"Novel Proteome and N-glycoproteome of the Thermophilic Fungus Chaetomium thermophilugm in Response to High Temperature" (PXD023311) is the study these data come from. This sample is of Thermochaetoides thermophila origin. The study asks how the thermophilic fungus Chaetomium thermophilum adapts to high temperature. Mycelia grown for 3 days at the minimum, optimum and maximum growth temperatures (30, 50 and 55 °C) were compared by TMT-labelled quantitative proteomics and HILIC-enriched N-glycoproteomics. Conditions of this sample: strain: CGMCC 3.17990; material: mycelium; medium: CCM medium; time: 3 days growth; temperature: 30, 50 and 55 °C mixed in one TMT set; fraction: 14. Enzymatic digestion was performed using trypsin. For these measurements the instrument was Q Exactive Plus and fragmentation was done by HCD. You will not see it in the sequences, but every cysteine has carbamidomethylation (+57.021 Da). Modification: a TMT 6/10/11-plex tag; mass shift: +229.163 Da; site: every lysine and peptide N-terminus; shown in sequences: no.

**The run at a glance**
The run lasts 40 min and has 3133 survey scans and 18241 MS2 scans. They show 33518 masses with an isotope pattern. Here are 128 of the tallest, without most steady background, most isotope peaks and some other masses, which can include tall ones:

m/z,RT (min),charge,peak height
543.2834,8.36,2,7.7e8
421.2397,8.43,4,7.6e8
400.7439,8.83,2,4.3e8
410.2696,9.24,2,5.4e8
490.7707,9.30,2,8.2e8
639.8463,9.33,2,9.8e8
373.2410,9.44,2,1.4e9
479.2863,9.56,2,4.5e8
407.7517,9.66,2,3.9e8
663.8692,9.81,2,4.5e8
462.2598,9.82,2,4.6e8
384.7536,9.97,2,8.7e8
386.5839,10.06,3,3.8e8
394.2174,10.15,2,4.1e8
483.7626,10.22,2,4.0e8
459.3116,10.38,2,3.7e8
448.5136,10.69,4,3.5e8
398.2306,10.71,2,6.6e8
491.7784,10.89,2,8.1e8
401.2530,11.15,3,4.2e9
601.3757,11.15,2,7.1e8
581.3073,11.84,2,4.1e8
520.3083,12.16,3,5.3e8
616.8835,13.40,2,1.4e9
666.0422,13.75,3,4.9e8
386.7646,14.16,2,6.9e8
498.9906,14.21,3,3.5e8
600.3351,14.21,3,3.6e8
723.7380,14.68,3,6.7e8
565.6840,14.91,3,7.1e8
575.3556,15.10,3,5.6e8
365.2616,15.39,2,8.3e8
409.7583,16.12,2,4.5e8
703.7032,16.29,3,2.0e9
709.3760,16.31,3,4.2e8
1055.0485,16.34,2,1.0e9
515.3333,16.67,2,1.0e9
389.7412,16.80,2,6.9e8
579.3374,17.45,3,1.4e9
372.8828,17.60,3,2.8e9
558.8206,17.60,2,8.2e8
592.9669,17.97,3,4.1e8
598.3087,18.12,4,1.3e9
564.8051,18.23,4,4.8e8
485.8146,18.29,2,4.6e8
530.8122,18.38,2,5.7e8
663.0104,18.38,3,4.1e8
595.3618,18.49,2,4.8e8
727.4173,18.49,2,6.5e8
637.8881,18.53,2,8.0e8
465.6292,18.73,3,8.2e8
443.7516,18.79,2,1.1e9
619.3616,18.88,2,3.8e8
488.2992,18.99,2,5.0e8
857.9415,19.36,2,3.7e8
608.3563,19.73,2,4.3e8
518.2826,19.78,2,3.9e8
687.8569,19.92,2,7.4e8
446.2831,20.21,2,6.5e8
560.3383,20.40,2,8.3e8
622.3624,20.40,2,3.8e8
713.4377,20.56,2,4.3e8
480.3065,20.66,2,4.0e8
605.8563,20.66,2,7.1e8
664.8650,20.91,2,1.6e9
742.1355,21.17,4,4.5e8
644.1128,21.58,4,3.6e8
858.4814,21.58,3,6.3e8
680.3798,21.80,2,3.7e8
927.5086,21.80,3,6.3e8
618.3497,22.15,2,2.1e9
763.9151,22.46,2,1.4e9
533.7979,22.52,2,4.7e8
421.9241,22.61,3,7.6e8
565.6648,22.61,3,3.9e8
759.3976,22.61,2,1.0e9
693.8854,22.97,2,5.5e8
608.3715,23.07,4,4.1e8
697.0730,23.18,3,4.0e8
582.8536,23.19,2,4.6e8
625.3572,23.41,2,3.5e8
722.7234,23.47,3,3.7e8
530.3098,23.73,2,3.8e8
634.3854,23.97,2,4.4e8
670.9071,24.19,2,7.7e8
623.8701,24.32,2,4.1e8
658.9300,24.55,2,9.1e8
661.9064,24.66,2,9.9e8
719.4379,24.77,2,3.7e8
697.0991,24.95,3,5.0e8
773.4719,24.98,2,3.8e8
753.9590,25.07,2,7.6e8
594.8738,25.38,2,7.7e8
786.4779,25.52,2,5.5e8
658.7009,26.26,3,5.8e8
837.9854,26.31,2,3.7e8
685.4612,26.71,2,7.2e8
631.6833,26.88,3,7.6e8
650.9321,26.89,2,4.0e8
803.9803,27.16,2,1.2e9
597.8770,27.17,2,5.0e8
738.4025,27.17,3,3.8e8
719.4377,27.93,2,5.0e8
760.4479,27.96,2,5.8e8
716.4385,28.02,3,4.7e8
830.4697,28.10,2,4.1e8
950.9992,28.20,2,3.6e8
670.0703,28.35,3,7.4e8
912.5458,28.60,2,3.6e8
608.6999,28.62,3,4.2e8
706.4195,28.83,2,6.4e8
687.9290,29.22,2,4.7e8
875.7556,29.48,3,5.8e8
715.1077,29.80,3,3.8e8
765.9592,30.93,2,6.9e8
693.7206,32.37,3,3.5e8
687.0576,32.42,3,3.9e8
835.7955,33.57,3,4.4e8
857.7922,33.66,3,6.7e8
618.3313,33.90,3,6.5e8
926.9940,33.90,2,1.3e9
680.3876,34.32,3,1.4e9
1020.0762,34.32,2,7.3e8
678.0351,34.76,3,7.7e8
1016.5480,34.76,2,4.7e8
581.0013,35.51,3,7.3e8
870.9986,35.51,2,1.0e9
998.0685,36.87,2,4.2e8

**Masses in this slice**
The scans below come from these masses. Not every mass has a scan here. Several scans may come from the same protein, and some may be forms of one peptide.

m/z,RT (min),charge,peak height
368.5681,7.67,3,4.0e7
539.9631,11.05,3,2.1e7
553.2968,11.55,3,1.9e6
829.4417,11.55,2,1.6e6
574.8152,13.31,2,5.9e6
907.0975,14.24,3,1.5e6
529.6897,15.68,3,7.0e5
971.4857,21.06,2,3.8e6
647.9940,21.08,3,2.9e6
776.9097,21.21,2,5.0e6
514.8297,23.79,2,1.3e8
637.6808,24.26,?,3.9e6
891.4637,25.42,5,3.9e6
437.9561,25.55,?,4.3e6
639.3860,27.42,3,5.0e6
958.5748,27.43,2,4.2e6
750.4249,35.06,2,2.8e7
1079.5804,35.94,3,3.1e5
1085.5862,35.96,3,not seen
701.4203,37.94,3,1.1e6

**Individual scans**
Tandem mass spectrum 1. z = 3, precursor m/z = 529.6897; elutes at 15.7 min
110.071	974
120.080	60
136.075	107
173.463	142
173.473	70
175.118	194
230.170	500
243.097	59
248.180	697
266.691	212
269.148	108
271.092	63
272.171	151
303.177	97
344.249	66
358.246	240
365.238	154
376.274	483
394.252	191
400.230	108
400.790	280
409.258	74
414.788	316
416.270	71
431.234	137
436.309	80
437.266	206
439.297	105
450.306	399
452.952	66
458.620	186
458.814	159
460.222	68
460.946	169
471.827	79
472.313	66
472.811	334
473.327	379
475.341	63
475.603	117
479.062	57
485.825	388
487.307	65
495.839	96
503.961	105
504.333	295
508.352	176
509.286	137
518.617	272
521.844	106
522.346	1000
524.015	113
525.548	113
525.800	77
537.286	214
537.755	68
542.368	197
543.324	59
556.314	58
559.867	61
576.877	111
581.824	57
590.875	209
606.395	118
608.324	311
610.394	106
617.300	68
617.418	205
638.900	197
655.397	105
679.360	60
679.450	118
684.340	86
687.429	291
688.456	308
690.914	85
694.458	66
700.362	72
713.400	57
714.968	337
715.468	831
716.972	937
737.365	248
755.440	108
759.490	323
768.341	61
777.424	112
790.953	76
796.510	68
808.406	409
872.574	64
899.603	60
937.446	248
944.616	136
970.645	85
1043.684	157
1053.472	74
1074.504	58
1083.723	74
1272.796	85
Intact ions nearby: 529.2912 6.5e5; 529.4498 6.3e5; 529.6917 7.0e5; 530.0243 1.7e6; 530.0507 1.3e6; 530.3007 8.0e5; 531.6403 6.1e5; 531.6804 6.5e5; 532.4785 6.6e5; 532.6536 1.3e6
Leading candidate: KQIAALQK - 0.99
Source protein: Putative cytoplasm protein (CTHT_0005640, G0RY70, Chaetomium thermophilum)
Peak identities: 230.170 -> cleaved tag | 358.246 -> b2++ | 376.274 -> y1 | 414.788 -> b3++ | 450.306 -> b4++ | 485.825 -> b5++ | 487.307 -> y2-NH3 | 504.333 -> y2 | 524.015 -> prec-NH3+++ | 542.368 -> b6++ | 606.395 -> b7++ | 617.418 -> y3 | 688.456 -> y4 | 759.490 -> y5 | 872.574 -> y6 | 899.603 -> b4 | 970.645 -> b5 | 1083.723 -> b6

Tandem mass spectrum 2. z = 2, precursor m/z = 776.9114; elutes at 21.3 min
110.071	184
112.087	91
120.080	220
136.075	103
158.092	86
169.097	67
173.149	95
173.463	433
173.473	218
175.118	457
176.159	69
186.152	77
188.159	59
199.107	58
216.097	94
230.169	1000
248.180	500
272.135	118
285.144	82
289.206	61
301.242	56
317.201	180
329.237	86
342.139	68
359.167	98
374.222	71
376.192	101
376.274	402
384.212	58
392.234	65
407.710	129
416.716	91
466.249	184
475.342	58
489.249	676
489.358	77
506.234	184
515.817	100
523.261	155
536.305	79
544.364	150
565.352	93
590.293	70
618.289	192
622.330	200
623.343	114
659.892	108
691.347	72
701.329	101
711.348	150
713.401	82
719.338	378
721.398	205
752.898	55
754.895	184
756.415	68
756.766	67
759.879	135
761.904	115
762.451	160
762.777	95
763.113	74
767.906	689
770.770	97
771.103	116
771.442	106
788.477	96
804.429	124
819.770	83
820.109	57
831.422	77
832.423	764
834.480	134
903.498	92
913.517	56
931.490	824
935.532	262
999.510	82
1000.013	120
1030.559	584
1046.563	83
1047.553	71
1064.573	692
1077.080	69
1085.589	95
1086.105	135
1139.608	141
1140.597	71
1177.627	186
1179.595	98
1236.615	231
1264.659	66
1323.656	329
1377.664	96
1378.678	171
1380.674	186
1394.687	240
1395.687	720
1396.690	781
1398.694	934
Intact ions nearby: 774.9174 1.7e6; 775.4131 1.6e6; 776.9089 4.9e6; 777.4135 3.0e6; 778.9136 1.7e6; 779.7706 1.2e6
Leading candidate: SGDETIVVFSNR - 0.99
Source protein: Putative N-terminal asparagine protein (CTHT_0066570, G0SGJ7, Chaetomium thermophilum)
Peak identities: 112.087 -> R-NH3 immonium | 120.080 -> F immonium | 158.092 -> y1-NH3 | 175.118 -> y1 | 230.169 -> cleaved tag | 272.135 -> y2-NH3 | 289.206 -> a1 | 317.201 -> b1 | 359.167 -> y3-NH3 | 374.222 -> b2 | 376.192 -> y3 | 489.249 -> b3 | 506.234 -> y4-NH3 | 523.261 -> y4 | 590.293 -> a4 | 618.289 -> b4 | 622.330 -> y5 | 691.347 -> a5 | 701.329 -> b5-H2O | 719.338 -> b5 | 721.398 -> y6 | 767.906 -> prec-H2O++ | 804.429 -> a6 | 832.423 -> b6 | 834.480 -> y7 | 903.498 -> a7 | 931.490 -> b7 | 935.532 -> y8 | 1030.559 -> b8 | 1046.563 -> y9-H2O | 1064.573 -> y9 | 1177.627 -> b9 | 1179.595 -> y10 | 1236.615 -> y11 | 1264.659 -> b10

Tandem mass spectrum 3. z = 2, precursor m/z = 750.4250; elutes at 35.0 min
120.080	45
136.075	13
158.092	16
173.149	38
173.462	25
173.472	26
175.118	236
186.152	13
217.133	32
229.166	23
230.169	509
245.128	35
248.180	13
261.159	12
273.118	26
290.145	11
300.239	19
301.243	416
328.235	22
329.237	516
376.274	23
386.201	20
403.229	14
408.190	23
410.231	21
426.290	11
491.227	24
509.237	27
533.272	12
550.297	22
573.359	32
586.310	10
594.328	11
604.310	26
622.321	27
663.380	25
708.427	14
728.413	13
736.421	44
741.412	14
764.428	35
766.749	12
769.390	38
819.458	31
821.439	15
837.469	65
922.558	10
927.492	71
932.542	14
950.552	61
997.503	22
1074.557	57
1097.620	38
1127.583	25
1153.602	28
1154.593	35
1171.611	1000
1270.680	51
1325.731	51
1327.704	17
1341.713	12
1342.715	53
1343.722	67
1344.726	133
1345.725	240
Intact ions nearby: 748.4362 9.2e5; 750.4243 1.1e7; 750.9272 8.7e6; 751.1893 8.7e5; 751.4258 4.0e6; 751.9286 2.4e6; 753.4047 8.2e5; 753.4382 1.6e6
Leading candidate: VPFYTLFLDR - 0.99
Source protein: alpha-1,3-glucan synthase (CTHT_0020670, G0S3E0, Chaetomium thermophilum)
Peak identities: 120.080 -> F immonium | 136.075 -> Y immonium | 158.092 -> y1-NH3 | 175.118 -> y1 | 217.133 -> internal PF-CO | 230.169 -> cleaved tag | 245.128 -> internal PF | 261.159 -> internal LF | 273.118 -> y2-NH3 | 290.145 -> y2 | 301.243 -> a1 | 329.237 -> b1 | 386.201 -> y3-NH3 | 403.229 -> y3 | 408.190 -> internal PFY | 426.290 -> b2 | 509.237 -> internal PFYT | 533.272 -> y4-NH3 | 550.297 -> y4 | 573.359 -> b3 | 586.310 -> y9++ | 622.321 -> internal PFYTL | 663.380 -> y5 | 708.427 -> a4 | 736.421 -> b4 | 741.412 -> prec-H2O++ | 764.428 -> y6 | 769.390 -> internal PFYTLF | 819.458 -> b5-H2O | 837.469 -> b5 | 922.558 -> a6 | 927.492 -> y7 | 932.542 -> b6-H2O | 950.552 -> b6 | 1074.557 -> y8 | 1097.620 -> b7 | 1153.602 -> y9-H2O | 1154.593 -> y9-NH3 | 1171.611 -> y9 | 1325.731 -> b9

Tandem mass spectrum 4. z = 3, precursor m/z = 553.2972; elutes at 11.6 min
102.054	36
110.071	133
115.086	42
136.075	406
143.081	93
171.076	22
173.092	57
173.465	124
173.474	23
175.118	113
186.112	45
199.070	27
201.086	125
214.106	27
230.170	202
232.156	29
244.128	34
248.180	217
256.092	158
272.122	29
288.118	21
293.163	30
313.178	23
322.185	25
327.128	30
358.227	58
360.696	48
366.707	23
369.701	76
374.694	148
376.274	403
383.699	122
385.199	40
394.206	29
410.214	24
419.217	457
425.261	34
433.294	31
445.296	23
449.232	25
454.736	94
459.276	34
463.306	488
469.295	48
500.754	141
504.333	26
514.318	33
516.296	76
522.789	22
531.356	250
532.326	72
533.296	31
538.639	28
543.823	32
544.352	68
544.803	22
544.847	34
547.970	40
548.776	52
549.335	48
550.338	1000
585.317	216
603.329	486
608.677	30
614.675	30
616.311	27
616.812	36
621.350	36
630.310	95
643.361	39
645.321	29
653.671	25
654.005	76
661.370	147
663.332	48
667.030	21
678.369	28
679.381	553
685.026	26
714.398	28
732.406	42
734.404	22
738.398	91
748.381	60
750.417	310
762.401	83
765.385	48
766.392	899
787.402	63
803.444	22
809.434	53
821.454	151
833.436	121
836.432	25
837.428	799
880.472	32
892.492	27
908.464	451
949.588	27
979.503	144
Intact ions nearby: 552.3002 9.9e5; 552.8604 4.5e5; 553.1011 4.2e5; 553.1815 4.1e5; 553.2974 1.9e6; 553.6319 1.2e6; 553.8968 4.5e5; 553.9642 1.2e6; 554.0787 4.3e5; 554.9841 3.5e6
Leading candidate: QTGSYAAAESSK - 0.99
Source protein: Tetratricopeptide SHNi-TPR domain-containing protein (CTHT_0062470, G0SE53, Chaetomium thermophilum)
Peak identities: 102.054 -> E immonium | 115.086 -> internal AA-CO | 136.075 -> Y immonium | 143.081 -> internal AA | 173.092 -> internal AE-CO | 201.086 -> internal AE | 230.170 -> cleaved tag | 232.156 -> y2++ | 272.122 -> internal AAE | 288.118 -> internal AES | 358.227 -> b1 | 366.707 -> y5-H2O++ | 376.274 -> y1 | 445.296 -> y2-H2O | 459.276 -> b2 | 463.306 -> y2 | 516.296 -> b3 | 532.326 -> y3-H2O | 550.338 -> y3 | 585.317 -> b4-H2O | 603.329 -> b4 | 661.370 -> y4-H2O | 679.381 -> y4 | 732.406 -> y5-H2O | 738.398 -> a5 | 748.381 -> b5-H2O | 750.417 -> y5 | 766.392 -> b5 | 803.444 -> y6-H2O | 809.434 -> a6 | 821.454 -> y6 | 837.428 -> b6 | 880.472 -> a7 | 892.492 -> y7 | 908.464 -> b7 | 979.503 -> b8

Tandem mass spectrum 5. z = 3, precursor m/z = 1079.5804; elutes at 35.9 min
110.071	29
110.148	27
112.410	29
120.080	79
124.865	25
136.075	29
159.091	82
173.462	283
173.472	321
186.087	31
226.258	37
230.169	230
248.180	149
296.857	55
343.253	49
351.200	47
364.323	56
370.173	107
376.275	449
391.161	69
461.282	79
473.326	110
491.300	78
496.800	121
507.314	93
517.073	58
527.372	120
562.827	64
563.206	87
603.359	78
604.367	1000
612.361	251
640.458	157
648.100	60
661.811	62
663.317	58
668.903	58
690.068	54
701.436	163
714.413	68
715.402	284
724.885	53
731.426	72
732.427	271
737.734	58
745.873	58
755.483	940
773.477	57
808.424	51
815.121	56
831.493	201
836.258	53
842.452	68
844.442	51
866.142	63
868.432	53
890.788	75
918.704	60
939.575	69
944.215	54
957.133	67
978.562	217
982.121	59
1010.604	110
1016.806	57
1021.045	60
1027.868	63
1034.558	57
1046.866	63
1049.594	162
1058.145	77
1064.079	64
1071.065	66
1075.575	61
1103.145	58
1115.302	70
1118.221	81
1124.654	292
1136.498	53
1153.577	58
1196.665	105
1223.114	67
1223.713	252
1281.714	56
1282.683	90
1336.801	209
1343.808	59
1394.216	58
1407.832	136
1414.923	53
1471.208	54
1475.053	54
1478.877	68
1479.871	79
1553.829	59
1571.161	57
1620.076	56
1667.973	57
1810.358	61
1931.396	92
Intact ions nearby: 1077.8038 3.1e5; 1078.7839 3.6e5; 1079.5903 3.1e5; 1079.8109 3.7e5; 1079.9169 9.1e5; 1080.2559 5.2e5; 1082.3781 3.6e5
Leading candidate: ILALDPSANVIAAGDFNEFAFVQPMK - 0.99
Source protein: Endonuclease/exonuclease/phosphatase domain-containing protein (CTHT_0064350, G0SEN2, Chaetomium thermophilum)
Peak identities: 120.080 -> F immonium | 186.087 -> internal AN | 230.169 -> cleaved tag | 343.253 -> b1 | 370.173 -> internal PSAN | 376.275 -> y1 | 391.161 -> internal FNE | 507.314 -> y2 | 527.372 -> b3 | 604.367 -> y3 | 640.458 -> b4 | 714.413 -> y4-H2O | 715.402 -> y4-NH3 | 732.427 -> y4 | 755.483 -> b5 | 831.493 -> y5 | 939.575 -> b7 | 978.562 -> y6 | 1010.604 -> b8 | 1049.594 -> y7 | 1124.654 -> b9 | 1196.665 -> y8 | 1223.713 -> b10 | 1336.801 -> b11 | 1407.832 -> b12 | 1478.877 -> b13 | 1479.871 -> b13 M+1

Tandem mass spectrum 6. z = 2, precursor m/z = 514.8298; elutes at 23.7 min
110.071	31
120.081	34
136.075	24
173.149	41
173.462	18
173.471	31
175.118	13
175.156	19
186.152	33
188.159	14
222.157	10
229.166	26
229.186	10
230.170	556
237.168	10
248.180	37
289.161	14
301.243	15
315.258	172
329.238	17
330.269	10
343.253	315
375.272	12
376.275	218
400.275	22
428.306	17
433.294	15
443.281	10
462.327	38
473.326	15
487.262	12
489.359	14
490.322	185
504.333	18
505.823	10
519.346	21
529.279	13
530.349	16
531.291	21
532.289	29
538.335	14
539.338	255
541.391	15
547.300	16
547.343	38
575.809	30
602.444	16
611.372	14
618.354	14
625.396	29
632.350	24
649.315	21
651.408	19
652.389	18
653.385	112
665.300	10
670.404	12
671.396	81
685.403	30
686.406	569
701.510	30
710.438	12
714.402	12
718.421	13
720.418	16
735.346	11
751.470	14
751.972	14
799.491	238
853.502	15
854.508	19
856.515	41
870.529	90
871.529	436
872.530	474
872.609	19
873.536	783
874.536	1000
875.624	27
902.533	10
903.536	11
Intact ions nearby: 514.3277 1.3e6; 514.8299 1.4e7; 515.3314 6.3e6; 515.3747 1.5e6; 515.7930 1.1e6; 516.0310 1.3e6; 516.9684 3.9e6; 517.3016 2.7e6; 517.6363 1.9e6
Leading candidate: no confident match

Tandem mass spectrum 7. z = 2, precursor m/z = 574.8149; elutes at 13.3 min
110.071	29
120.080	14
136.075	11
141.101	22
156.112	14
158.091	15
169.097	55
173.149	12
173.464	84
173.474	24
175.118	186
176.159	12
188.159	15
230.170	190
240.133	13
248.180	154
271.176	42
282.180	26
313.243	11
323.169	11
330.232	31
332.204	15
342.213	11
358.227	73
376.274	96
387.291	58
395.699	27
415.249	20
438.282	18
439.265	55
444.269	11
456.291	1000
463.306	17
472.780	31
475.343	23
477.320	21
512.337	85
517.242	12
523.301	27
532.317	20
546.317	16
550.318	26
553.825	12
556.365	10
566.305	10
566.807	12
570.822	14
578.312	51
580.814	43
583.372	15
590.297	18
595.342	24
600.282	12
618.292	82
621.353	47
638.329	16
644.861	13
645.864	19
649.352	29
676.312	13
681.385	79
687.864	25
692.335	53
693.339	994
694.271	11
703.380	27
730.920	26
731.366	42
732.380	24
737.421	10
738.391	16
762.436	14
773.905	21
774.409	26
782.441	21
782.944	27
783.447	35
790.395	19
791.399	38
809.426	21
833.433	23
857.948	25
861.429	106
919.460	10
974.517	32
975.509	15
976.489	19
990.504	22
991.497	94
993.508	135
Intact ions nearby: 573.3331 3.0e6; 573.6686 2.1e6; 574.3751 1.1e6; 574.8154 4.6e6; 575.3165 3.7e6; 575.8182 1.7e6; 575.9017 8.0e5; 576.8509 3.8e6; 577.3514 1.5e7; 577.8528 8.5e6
Leading candidate: QGYDPALR - 0.99
Source protein: Tetratricopeptide SHNi-TPR domain-containing protein (CTHT_0062470, G0SE53, Chaetomium thermophilum)
Peak identities: 136.075 -> Y immonium | 141.101 -> internal PA-CO | 158.091 -> y1-NH3 | 169.097 -> internal PA | 175.118 -> y1 | 230.170 -> cleaved tag | 271.176 -> y2-NH3 | 282.180 -> internal PAL | 330.232 -> a1 | 342.213 -> y3-NH3 | 358.227 -> b1 | 415.249 -> b2 | 438.282 -> y4-H2O | 439.265 -> y4-NH3 | 456.291 -> y4 | 550.318 -> a3 | 566.305 -> prec-NH3++ | 566.807 -> prec-NH3++ M+1 | 578.312 -> b3 | 676.312 -> b4-NH3 | 693.339 -> b4 | 790.395 -> b5 | 791.399 -> y7 | 833.433 -> a6 | 861.429 -> b6 | 974.517 -> b7

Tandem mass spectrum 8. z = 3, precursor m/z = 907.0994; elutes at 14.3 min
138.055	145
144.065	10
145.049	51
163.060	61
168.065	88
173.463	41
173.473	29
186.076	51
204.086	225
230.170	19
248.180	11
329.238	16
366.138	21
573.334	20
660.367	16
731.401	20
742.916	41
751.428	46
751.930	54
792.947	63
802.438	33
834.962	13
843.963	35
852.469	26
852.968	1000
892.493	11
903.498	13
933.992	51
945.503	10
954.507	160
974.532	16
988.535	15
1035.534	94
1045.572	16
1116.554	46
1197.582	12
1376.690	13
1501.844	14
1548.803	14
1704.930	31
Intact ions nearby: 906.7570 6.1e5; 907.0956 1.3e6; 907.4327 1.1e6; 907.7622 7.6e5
Leading candidate: VN(HexNAc2Hex5)ASVAASPTSLR via the M+1 peak - 0.90
Source protein: Endonuclease/exonuclease/phosphatase domain-containing protein (CTHT_0064350, G0SEN2, Chaetomium thermophilum)
Peak identities: 138.055 -> oxonium HexNAc fragment | 144.065 -> oxonium HexNAc fragment | 168.065 -> oxonium HexNAc-2H2O | 186.076 -> oxonium HexNAc-H2O | 204.086 -> oxonium HexNAc | 230.170 -> cleaved tag | 329.238 -> b1 | 366.138 -> oxonium HexHexNAc | 573.334 -> y5 | 660.367 -> y6 | 731.401 -> y7 | 751.428 -> Y0++ | 751.930 -> Y0++ M+1 | 802.438 -> y8 | 852.968 -> Y1++ | 954.507 -> Y2++ | 988.535 -> y10 | 1035.534 -> Y3++ | 1116.554 -> Y4++ | 1197.582 -> Y5++ | 1501.844 -> Y0 | 1704.930 -> Y1

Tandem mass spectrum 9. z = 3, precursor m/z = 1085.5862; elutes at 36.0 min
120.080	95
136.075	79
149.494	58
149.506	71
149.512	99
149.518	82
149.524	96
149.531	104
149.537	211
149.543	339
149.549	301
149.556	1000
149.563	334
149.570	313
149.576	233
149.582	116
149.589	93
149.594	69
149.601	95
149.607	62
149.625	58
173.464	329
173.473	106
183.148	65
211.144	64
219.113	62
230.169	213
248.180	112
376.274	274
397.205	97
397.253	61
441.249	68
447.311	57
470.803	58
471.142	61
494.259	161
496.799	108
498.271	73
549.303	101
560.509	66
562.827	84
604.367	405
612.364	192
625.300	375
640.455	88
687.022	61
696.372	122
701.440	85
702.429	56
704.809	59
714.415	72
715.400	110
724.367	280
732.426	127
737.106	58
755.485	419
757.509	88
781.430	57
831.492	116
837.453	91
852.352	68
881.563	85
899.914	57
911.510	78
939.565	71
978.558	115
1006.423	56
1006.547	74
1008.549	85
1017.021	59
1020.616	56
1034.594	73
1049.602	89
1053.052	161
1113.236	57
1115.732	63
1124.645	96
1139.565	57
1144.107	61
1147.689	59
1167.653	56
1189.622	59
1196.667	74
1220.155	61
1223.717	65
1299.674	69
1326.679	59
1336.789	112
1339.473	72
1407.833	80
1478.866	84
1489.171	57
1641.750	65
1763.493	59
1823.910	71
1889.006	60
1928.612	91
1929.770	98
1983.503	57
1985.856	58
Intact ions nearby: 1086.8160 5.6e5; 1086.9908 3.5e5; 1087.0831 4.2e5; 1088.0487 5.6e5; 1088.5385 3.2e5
Leading candidate: ILALDP(ox)SANVIAAGDFNEFAFVQPMK via the M+2 peak - 0.65 or ILALDPSANVIAAGDFNEFAFVQPM(ox)K via the M+2 peak - 0.20
Source protein: Endonuclease/exonuclease/phosphatase domain-containing protein (CTHT_0064350, G0SEN2, Chaetomium thermophilum)
Peak identities for the first candidate: 120.080 -> F immonium | 230.169 -> cleaved tag | 376.274 -> y1 | 604.367 -> y3 | 640.455 -> b4 | 714.415 -> y4-H2O | 715.400 -> y4-NH3 | 732.426 -> y4 | 755.485 -> b5 | 831.492 -> y5 | 978.558 -> y6 | 1049.602 -> y7 | 1196.667 -> y8

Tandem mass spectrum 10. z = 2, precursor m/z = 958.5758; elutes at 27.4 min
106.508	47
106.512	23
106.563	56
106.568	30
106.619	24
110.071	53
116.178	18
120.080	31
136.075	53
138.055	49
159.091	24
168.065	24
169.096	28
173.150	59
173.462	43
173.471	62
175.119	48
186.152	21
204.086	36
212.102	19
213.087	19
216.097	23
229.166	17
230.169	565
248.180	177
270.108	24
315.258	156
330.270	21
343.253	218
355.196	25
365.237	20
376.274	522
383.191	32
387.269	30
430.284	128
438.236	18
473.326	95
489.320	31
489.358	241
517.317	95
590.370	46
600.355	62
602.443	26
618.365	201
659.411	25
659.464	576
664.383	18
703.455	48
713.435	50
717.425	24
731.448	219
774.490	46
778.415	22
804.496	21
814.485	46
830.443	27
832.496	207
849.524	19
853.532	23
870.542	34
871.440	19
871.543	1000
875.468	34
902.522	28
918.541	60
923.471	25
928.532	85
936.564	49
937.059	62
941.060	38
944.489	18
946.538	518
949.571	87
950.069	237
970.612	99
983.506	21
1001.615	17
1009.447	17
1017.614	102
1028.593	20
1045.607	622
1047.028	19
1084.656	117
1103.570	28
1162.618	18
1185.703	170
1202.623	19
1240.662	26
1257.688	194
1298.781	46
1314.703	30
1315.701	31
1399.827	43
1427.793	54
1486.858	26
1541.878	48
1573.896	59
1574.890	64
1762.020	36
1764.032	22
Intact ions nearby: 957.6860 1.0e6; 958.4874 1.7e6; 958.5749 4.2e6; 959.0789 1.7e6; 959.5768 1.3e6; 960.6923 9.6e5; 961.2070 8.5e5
Leading candidate: ISSTLTNVPDGIIK - 0.99
Source protein: alpha-1,3-glucan synthase (CTHT_0020670, G0S3E0, Chaetomium thermophilum)
Peak identities: 213.087 -> internal PD | 216.097 -> internal TN | 230.169 -> cleaved tag | 270.108 -> internal PDG | 315.258 -> a1 | 343.253 -> b1 | 376.274 -> y1 | 383.191 -> internal PDGI | 430.284 -> b2 | 489.320 -> a3 | 489.358 -> y2 | 517.317 -> b3 | 590.370 -> a4 | 600.355 -> b4-H2O | 602.443 -> y3 | 618.365 -> b4 | 659.464 -> y4 | 703.455 -> a5 | 713.435 -> b5-H2O | 731.448 -> b5 | 774.490 -> y5 | 804.496 -> a6 | 814.485 -> b6-H2O | 832.496 -> b6 | 853.532 -> y6-H2O | 871.543 -> y6 | 918.541 -> a7 | 928.532 -> b7-H2O | 946.538 -> b7 | 949.571 -> prec-H2O++ | 950.069 -> prec-NH3++ | 970.612 -> y7 | 1017.614 -> a8 | 1045.607 -> b8 | 1084.656 -> y8 | 1185.703 -> y9 | 1240.662 -> b10-NH3 | 1257.688 -> b10 | 1298.781 -> y10 | 1314.703 -> b11 | 1315.701 -> b11 M+1 | 1399.827 -> y11 | 1427.793 -> b12 | 1486.858 -> y12 | 1573.896 -> y13 | 1574.890 -> y13 M+1

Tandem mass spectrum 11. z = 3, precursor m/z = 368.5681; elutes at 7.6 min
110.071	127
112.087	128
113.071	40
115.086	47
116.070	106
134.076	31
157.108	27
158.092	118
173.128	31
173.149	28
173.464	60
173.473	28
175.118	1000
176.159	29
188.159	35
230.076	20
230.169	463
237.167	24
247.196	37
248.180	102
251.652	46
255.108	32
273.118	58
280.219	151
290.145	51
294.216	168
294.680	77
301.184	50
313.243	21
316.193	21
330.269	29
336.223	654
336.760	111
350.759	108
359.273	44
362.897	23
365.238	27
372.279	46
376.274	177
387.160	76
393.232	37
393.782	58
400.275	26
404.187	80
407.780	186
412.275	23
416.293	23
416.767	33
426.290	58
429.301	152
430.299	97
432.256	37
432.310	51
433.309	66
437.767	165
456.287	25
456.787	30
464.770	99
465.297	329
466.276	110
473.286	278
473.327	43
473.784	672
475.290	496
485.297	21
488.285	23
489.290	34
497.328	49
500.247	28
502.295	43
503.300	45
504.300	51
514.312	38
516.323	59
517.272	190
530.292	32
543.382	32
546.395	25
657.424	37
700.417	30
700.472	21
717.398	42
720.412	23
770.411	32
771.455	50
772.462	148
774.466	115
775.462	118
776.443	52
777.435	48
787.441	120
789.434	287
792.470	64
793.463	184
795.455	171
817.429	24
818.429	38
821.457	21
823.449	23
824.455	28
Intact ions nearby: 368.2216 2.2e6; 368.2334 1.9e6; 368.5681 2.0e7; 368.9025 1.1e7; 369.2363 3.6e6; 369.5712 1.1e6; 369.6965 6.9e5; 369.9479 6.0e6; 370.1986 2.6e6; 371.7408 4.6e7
Leading candidate: none found

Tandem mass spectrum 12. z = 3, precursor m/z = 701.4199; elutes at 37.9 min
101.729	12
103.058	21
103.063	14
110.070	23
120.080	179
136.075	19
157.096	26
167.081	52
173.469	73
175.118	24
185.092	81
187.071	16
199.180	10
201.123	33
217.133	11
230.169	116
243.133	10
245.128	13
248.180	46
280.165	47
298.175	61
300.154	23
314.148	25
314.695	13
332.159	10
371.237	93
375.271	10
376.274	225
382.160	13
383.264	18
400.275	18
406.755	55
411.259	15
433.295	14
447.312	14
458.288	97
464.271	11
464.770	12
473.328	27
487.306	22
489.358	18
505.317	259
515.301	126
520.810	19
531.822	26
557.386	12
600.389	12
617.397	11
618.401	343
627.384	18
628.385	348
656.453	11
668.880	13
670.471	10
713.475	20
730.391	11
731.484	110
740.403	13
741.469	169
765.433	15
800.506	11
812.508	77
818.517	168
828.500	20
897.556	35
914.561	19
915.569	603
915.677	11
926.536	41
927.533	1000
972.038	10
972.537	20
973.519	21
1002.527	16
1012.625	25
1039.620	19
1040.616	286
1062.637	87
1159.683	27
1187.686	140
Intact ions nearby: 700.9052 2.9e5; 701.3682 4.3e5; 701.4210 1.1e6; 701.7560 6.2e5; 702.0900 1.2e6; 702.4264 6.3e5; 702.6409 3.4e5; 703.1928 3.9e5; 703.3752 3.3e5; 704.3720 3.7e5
Leading candidate: GIDLIADIFPSILEK - 0.99
Source protein: alpha-1,3-glucan synthase (CTHT_0020670, G0S3E0, Chaetomium thermophilum)
Peak identities: 120.080 -> F immonium | 157.096 -> internal PS-CO | 167.081 -> internal PS-H2O | 185.092 -> internal PS | 187.071 -> internal AD | 201.123 -> internal SI | 217.133 -> internal FP-CO | 230.169 -> cleaved tag | 243.133 -> internal LE | 245.128 -> internal FP | 280.165 -> internal PSI-H2O | 298.175 -> internal PSI | 300.154 -> internal IAD | 314.148 -> internal FPS-H2O | 332.159 -> internal FPS | 376.274 -> y1 | 400.275 -> b2 | 411.259 -> internal PSIL | 458.288 -> y6++ | 487.306 -> a3 | 505.317 -> y2 | 515.301 -> b3 | 531.822 -> y7++ | 600.389 -> y3-H2O | 618.401 -> y3 | 628.385 -> b4 | 713.475 -> y4-H2O | 731.484 -> y4 | 741.469 -> b5 | 800.506 -> y5-H2O | 812.508 -> b6 | 818.517 -> y5 | 897.556 -> y6-H2O | 915.569 -> y6 | 927.533 -> b7 | 1012.625 -> a8 | 1040.616 -> b8 | 1062.637 -> y7 | 1159.683 -> a9 | 1187.686 -> b9

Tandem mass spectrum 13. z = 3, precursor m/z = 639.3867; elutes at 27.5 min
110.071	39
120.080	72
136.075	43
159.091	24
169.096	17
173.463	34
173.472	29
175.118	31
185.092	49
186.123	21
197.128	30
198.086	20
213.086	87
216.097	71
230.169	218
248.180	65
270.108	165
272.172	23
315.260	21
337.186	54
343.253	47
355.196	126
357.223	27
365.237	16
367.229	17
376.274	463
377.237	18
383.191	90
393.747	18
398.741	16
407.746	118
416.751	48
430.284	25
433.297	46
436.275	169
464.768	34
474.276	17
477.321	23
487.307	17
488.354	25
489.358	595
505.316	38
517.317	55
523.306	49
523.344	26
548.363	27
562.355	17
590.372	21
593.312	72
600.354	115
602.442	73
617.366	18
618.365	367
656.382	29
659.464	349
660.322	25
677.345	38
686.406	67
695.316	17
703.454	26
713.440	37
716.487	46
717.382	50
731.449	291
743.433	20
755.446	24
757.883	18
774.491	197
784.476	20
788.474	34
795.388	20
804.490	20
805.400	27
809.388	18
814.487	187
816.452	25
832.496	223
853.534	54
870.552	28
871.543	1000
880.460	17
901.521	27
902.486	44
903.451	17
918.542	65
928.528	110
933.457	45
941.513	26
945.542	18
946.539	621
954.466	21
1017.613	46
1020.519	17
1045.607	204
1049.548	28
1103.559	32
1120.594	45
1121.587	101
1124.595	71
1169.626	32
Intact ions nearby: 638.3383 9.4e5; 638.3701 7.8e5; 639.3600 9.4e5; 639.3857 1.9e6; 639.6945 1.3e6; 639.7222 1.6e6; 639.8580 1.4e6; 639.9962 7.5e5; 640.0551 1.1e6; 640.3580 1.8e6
Same neutral mass as scan 10, at another charge and at about the same time. Shared peaks include scan 10's b7, b8, y1, y2, y3, y4, y5 and y6.
Leading candidate: ISSTLTNVPDGIIK - 0.99
Source protein: alpha-1,3-glucan synthase (CTHT_0020670, G0S3E0, Chaetomium thermophilum)
Peak identities: 185.092 -> internal PD-CO | 197.128 -> internal VP | 198.086 -> internal TN-H2O | 213.086 -> internal PD | 216.097 -> internal TN | 230.169 -> cleaved tag | 270.108 -> internal PDG | 315.260 -> a1 | 343.253 -> b1 | 376.274 -> y1 | 383.191 -> internal PDGI | 430.284 -> b2 | 436.275 -> y6++ | 489.358 -> y2 | 517.317 -> b3 | 590.372 -> a4 | 600.354 -> b4-H2O | 602.442 -> y3 | 618.365 -> b4 | 659.464 -> y4 | 703.454 -> a5 | 713.440 -> b5-H2O | 731.449 -> b5 | 774.491 -> y5 | 814.487 -> b6-H2O | 832.496 -> b6 | 853.534 -> y6-H2O | 871.543 -> y6 | 918.542 -> a7 | 928.528 -> b7-H2O | 946.539 -> b7 | 1017.613 -> a8 | 1045.607 -> b8

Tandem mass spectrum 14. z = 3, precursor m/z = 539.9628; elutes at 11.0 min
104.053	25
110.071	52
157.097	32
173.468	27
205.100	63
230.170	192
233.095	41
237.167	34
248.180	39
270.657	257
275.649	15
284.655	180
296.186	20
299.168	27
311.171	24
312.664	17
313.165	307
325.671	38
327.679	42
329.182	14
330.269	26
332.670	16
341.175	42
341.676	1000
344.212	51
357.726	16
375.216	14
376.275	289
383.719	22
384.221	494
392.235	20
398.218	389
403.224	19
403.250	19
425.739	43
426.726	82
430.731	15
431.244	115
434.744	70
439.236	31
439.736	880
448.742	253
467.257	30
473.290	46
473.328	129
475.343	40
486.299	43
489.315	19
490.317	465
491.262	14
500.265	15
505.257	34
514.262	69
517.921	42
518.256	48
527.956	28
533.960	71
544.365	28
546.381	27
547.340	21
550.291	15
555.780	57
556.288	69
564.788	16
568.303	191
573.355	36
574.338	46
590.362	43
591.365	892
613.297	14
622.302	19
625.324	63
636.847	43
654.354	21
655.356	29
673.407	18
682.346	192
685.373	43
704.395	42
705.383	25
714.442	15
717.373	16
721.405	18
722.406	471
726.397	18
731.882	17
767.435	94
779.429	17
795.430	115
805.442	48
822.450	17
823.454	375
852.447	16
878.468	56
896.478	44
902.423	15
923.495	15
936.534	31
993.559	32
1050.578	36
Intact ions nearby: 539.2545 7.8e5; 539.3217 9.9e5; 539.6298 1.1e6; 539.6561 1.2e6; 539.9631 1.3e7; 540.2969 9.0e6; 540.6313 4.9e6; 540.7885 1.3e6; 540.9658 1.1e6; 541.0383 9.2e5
Leading candidate: NSHGGLTMTNK - 0.99
Source protein: Endonuclease/exonuclease/phosphatase domain-containing protein (CTHT_0064350, G0SEN2, Chaetomium thermophilum)
Peak identities: 104.053 -> M immonium | 110.071 -> H immonium | 205.100 -> internal TM-CO | 230.170 -> cleaved tag | 233.095 -> internal TM | 275.649 -> b3-H2O++ | 284.655 -> b3++ | 296.186 -> y3++ | 313.165 -> b4++ | 329.182 -> internal GGLT | 332.670 -> b5-H2O++ | 341.676 -> b5++ | 344.212 -> b1 | 376.275 -> y1 | 398.218 -> b6++ | 403.224 -> y5-H2O++ | 403.250 -> a2 | 431.244 -> b2 | 439.736 -> b7-H2O++ | 448.742 -> b7++ | 473.290 -> y2-NH3 | 490.317 -> y2 | 505.257 -> b8-H2O++ | 514.262 -> b8++ | 533.960 -> prec-H2O+++ | 550.291 -> b3-H2O | 555.780 -> b9-H2O++ | 564.788 -> b9++ | 568.303 -> b3 | 573.355 -> y3-H2O | 574.338 -> y3-NH3 | 591.365 -> y3 | 613.297 -> b10-NH3++ | 625.324 -> b4 | 654.354 -> a5 | 682.346 -> b5 | 704.395 -> y4-H2O | 705.383 -> y4-NH3 | 722.406 -> y4 | 767.435 -> a6 | 795.430 -> b6 | 805.442 -> y5-H2O | 823.454 -> y5 | 878.468 -> b7-H2O | 896.478 -> b7 | 936.534 -> y6 | 993.559 -> y7 | 1050.578 -> y8

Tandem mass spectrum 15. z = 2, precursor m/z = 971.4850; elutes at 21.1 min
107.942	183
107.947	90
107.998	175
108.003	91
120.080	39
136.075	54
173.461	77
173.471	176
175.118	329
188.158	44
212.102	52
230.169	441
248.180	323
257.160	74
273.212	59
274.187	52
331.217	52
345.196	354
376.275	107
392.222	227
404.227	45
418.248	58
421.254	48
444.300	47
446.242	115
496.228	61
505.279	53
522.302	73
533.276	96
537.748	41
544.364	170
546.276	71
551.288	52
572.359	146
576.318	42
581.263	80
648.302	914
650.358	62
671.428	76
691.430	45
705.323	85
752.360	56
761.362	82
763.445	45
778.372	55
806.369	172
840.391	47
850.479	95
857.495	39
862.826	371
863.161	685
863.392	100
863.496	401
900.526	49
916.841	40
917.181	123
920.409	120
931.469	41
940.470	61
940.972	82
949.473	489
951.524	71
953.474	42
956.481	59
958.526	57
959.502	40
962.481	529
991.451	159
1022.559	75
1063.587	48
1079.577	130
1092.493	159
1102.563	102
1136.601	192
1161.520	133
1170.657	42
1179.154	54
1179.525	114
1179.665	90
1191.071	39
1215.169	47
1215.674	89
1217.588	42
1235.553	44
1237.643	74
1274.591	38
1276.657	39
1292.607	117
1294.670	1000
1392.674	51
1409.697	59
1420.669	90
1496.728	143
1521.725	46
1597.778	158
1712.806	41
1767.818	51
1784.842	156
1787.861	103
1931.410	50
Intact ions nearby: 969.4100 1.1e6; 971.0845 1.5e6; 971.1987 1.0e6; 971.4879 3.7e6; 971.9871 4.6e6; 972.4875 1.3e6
Leading candidate: DTSDGTGGATSLQTFVR - 0.99
Source protein: DUF7624 domain-containing protein (CTHT_0058270, G0SCS6, Chaetomium thermophilum)
Peak identities: 120.080 -> F immonium | 175.118 -> y1 | 230.169 -> cleaved tag | 257.160 -> y2-NH3 | 274.187 -> y2 | 345.196 -> b1 | 404.227 -> y3-NH3 | 418.248 -> a2 | 421.254 -> y3 | 446.242 -> b2 | 505.279 -> a3 | 522.302 -> y4 | 533.276 -> b3 | 648.302 -> b4 | 650.358 -> y5 | 705.323 -> b5 | 763.445 -> y6 | 778.372 -> a6 | 806.369 -> b6 | 850.479 -> y7 | 863.392 -> b7 | 920.409 -> b8 | 951.524 -> y8 | 962.481 -> prec-H2O++ | 991.451 -> b9 | 1022.559 -> y9 | 1079.577 -> y10 | 1092.493 -> b10 | 1136.601 -> y11 | 1161.520 -> b11-H2O | 1179.525 -> b11 | 1237.643 -> y12 | 1274.591 -> b12-H2O | 1276.657 -> y13-H2O | 1292.607 -> b12 | 1294.670 -> y13 | 1392.674 -> y14-NH3 | 1409.697 -> y14 | 1420.669 -> b13 | 1496.728 -> y15 | 1521.725 -> b14 | 1597.778 -> y16

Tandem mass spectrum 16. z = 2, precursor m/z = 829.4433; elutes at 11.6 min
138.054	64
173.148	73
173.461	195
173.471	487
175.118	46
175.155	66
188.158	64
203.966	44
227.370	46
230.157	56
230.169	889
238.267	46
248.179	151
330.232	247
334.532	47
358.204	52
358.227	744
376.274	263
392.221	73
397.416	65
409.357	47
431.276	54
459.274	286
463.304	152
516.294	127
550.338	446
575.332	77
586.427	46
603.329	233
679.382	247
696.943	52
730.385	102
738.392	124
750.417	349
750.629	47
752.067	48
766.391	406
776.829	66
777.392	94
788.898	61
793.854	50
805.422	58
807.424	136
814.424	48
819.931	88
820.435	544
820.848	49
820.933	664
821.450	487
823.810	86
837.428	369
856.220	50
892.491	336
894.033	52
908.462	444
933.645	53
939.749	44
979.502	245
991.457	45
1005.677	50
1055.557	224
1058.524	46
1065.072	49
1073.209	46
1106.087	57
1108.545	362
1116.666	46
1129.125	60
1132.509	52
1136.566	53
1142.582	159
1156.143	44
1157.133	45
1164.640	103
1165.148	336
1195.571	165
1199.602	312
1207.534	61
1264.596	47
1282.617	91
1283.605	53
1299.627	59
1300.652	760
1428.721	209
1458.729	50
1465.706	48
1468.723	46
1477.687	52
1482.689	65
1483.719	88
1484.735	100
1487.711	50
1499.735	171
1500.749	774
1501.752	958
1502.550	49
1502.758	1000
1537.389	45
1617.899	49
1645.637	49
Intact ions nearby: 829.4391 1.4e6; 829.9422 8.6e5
Same neutral mass as scan 4, in a different charge state and at about the same time. Recurring here: scan 4's b8, y1, y2, y3, y4, y5, y6 and y7.
Leading candidate: QTGSYAAAESSK - 0.99
Source protein: Tetratricopeptide SHNi-TPR domain-containing protein (CTHT_0062470, G0SE53, Chaetomium thermophilum)
Peak identities: 230.169 -> cleaved tag | 330.232 -> a1 | 358.227 -> b1 | 376.274 -> y1 | 431.276 -> a2 | 459.274 -> b2 | 463.304 -> y2 | 516.294 -> b3 | 550.338 -> y3 | 575.332 -> a4 | 603.329 -> b4 | 679.382 -> y4 | 738.392 -> a5 | 750.417 -> y5 | 766.391 -> b5 | 820.435 -> prec-H2O++ | 820.933 -> prec-NH3++ | 821.450 -> y6 | 837.428 -> b6 | 892.491 -> y7 | 908.462 -> b7 | 979.502 -> b8 | 1055.557 -> y8 | 1108.545 -> b9 | 1142.582 -> y9 | 1195.571 -> b10 | 1199.602 -> y10 | 1264.596 -> b11-H2O | 1282.617 -> b11 | 1300.652 -> y11

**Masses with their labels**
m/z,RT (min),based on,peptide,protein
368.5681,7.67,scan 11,unassigned,-
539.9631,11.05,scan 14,NSHGGLTMTNK,Endonuclease/exonuclease/phosphatase domain-containing protein (G0SEN2)
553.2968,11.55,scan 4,QTGSYAAAESSK,Tetratricopeptide SHNi-TPR domain-containing protein (G0SE53)
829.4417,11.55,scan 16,QTGSYAAAESSK,Tetratricopeptide SHNi-TPR domain-containing protein (G0SE53)
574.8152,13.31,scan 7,QGYDPALR,Tetratricopeptide SHNi-TPR domain-containing protein (G0SE53)
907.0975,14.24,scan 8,VN(HexNAc2Hex5)ASVAASPTSLR via the M+1 peak,Endonuclease/exonuclease/phosphatase domain-containing protein (G0SEN2)
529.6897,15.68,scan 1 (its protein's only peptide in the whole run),KQIAALQK,Putative cytoplasm protein (G0RY70) (rests on one peptide)
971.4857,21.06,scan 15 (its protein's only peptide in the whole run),DTSDGTGGATSLQTFVR,DUF7624 domain-containing protein (G0SCS6) (rests on one peptide)
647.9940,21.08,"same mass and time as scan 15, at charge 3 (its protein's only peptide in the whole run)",DTSDGTGGATSLQTFVR,DUF7624 domain-containing protein (G0SCS6) (rests on one peptide)
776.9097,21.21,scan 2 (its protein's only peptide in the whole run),SGDETIVVFSNR,Putative N-terminal asparagine protein (G0SGJ7) (rests on one peptide)
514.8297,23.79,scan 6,unassigned,-
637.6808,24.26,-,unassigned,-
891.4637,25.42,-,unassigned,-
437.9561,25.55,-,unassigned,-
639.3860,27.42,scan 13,ISSTLTNVPDGIIK,"alpha-1,3-glucan synthase (G0S3E0)"
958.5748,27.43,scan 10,ISSTLTNVPDGIIK,"alpha-1,3-glucan synthase (G0S3E0)"
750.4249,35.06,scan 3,VPFYTLFLDR,"alpha-1,3-glucan synthase (G0S3E0)"
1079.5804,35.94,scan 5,ILALDPSANVIAAGDFNEFAFVQPMK,Endonuclease/exonuclease/phosphatase domain-containing protein (G0SEN2)
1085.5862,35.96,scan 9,ILALDP(ox)SANVIAAGDFNEFAFVQPMK via the M+2 peak (site uncertain),Endonuclease/exonuclease/phosphatase domain-containing protein (G0SEN2)
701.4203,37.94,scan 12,GIDLIADIFPSILEK,"alpha-1,3-glucan synthase (G0S3E0)"

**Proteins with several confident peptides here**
- Scans 3, 10, 12 and 13: 3 peptides of alpha-1,3-glucan synthase (CTHT_0020670, G0S3E0, Chaetomium thermophilum). These scans cover residues 68-77, 810-823 and 1480-1494 of its 2372 residues.
- Scans 4, 7 and 16: 2 peptides of Tetratricopeptide SHNi-TPR domain-containing protein (CTHT_0062470, G0SE53, Chaetomium thermophilum). These scans cover residues 112-123 and 319-326 of its 455 residues.
- Scans 5, 8, 9 and 14: 3 peptides of Endonuclease/exonuclease/phosphatase domain-containing protein (CTHT_0064350, G0SEN2, Chaetomium thermophilum). These scans cover residues 215-225, 275-287 and 510-535 of its 616 residues.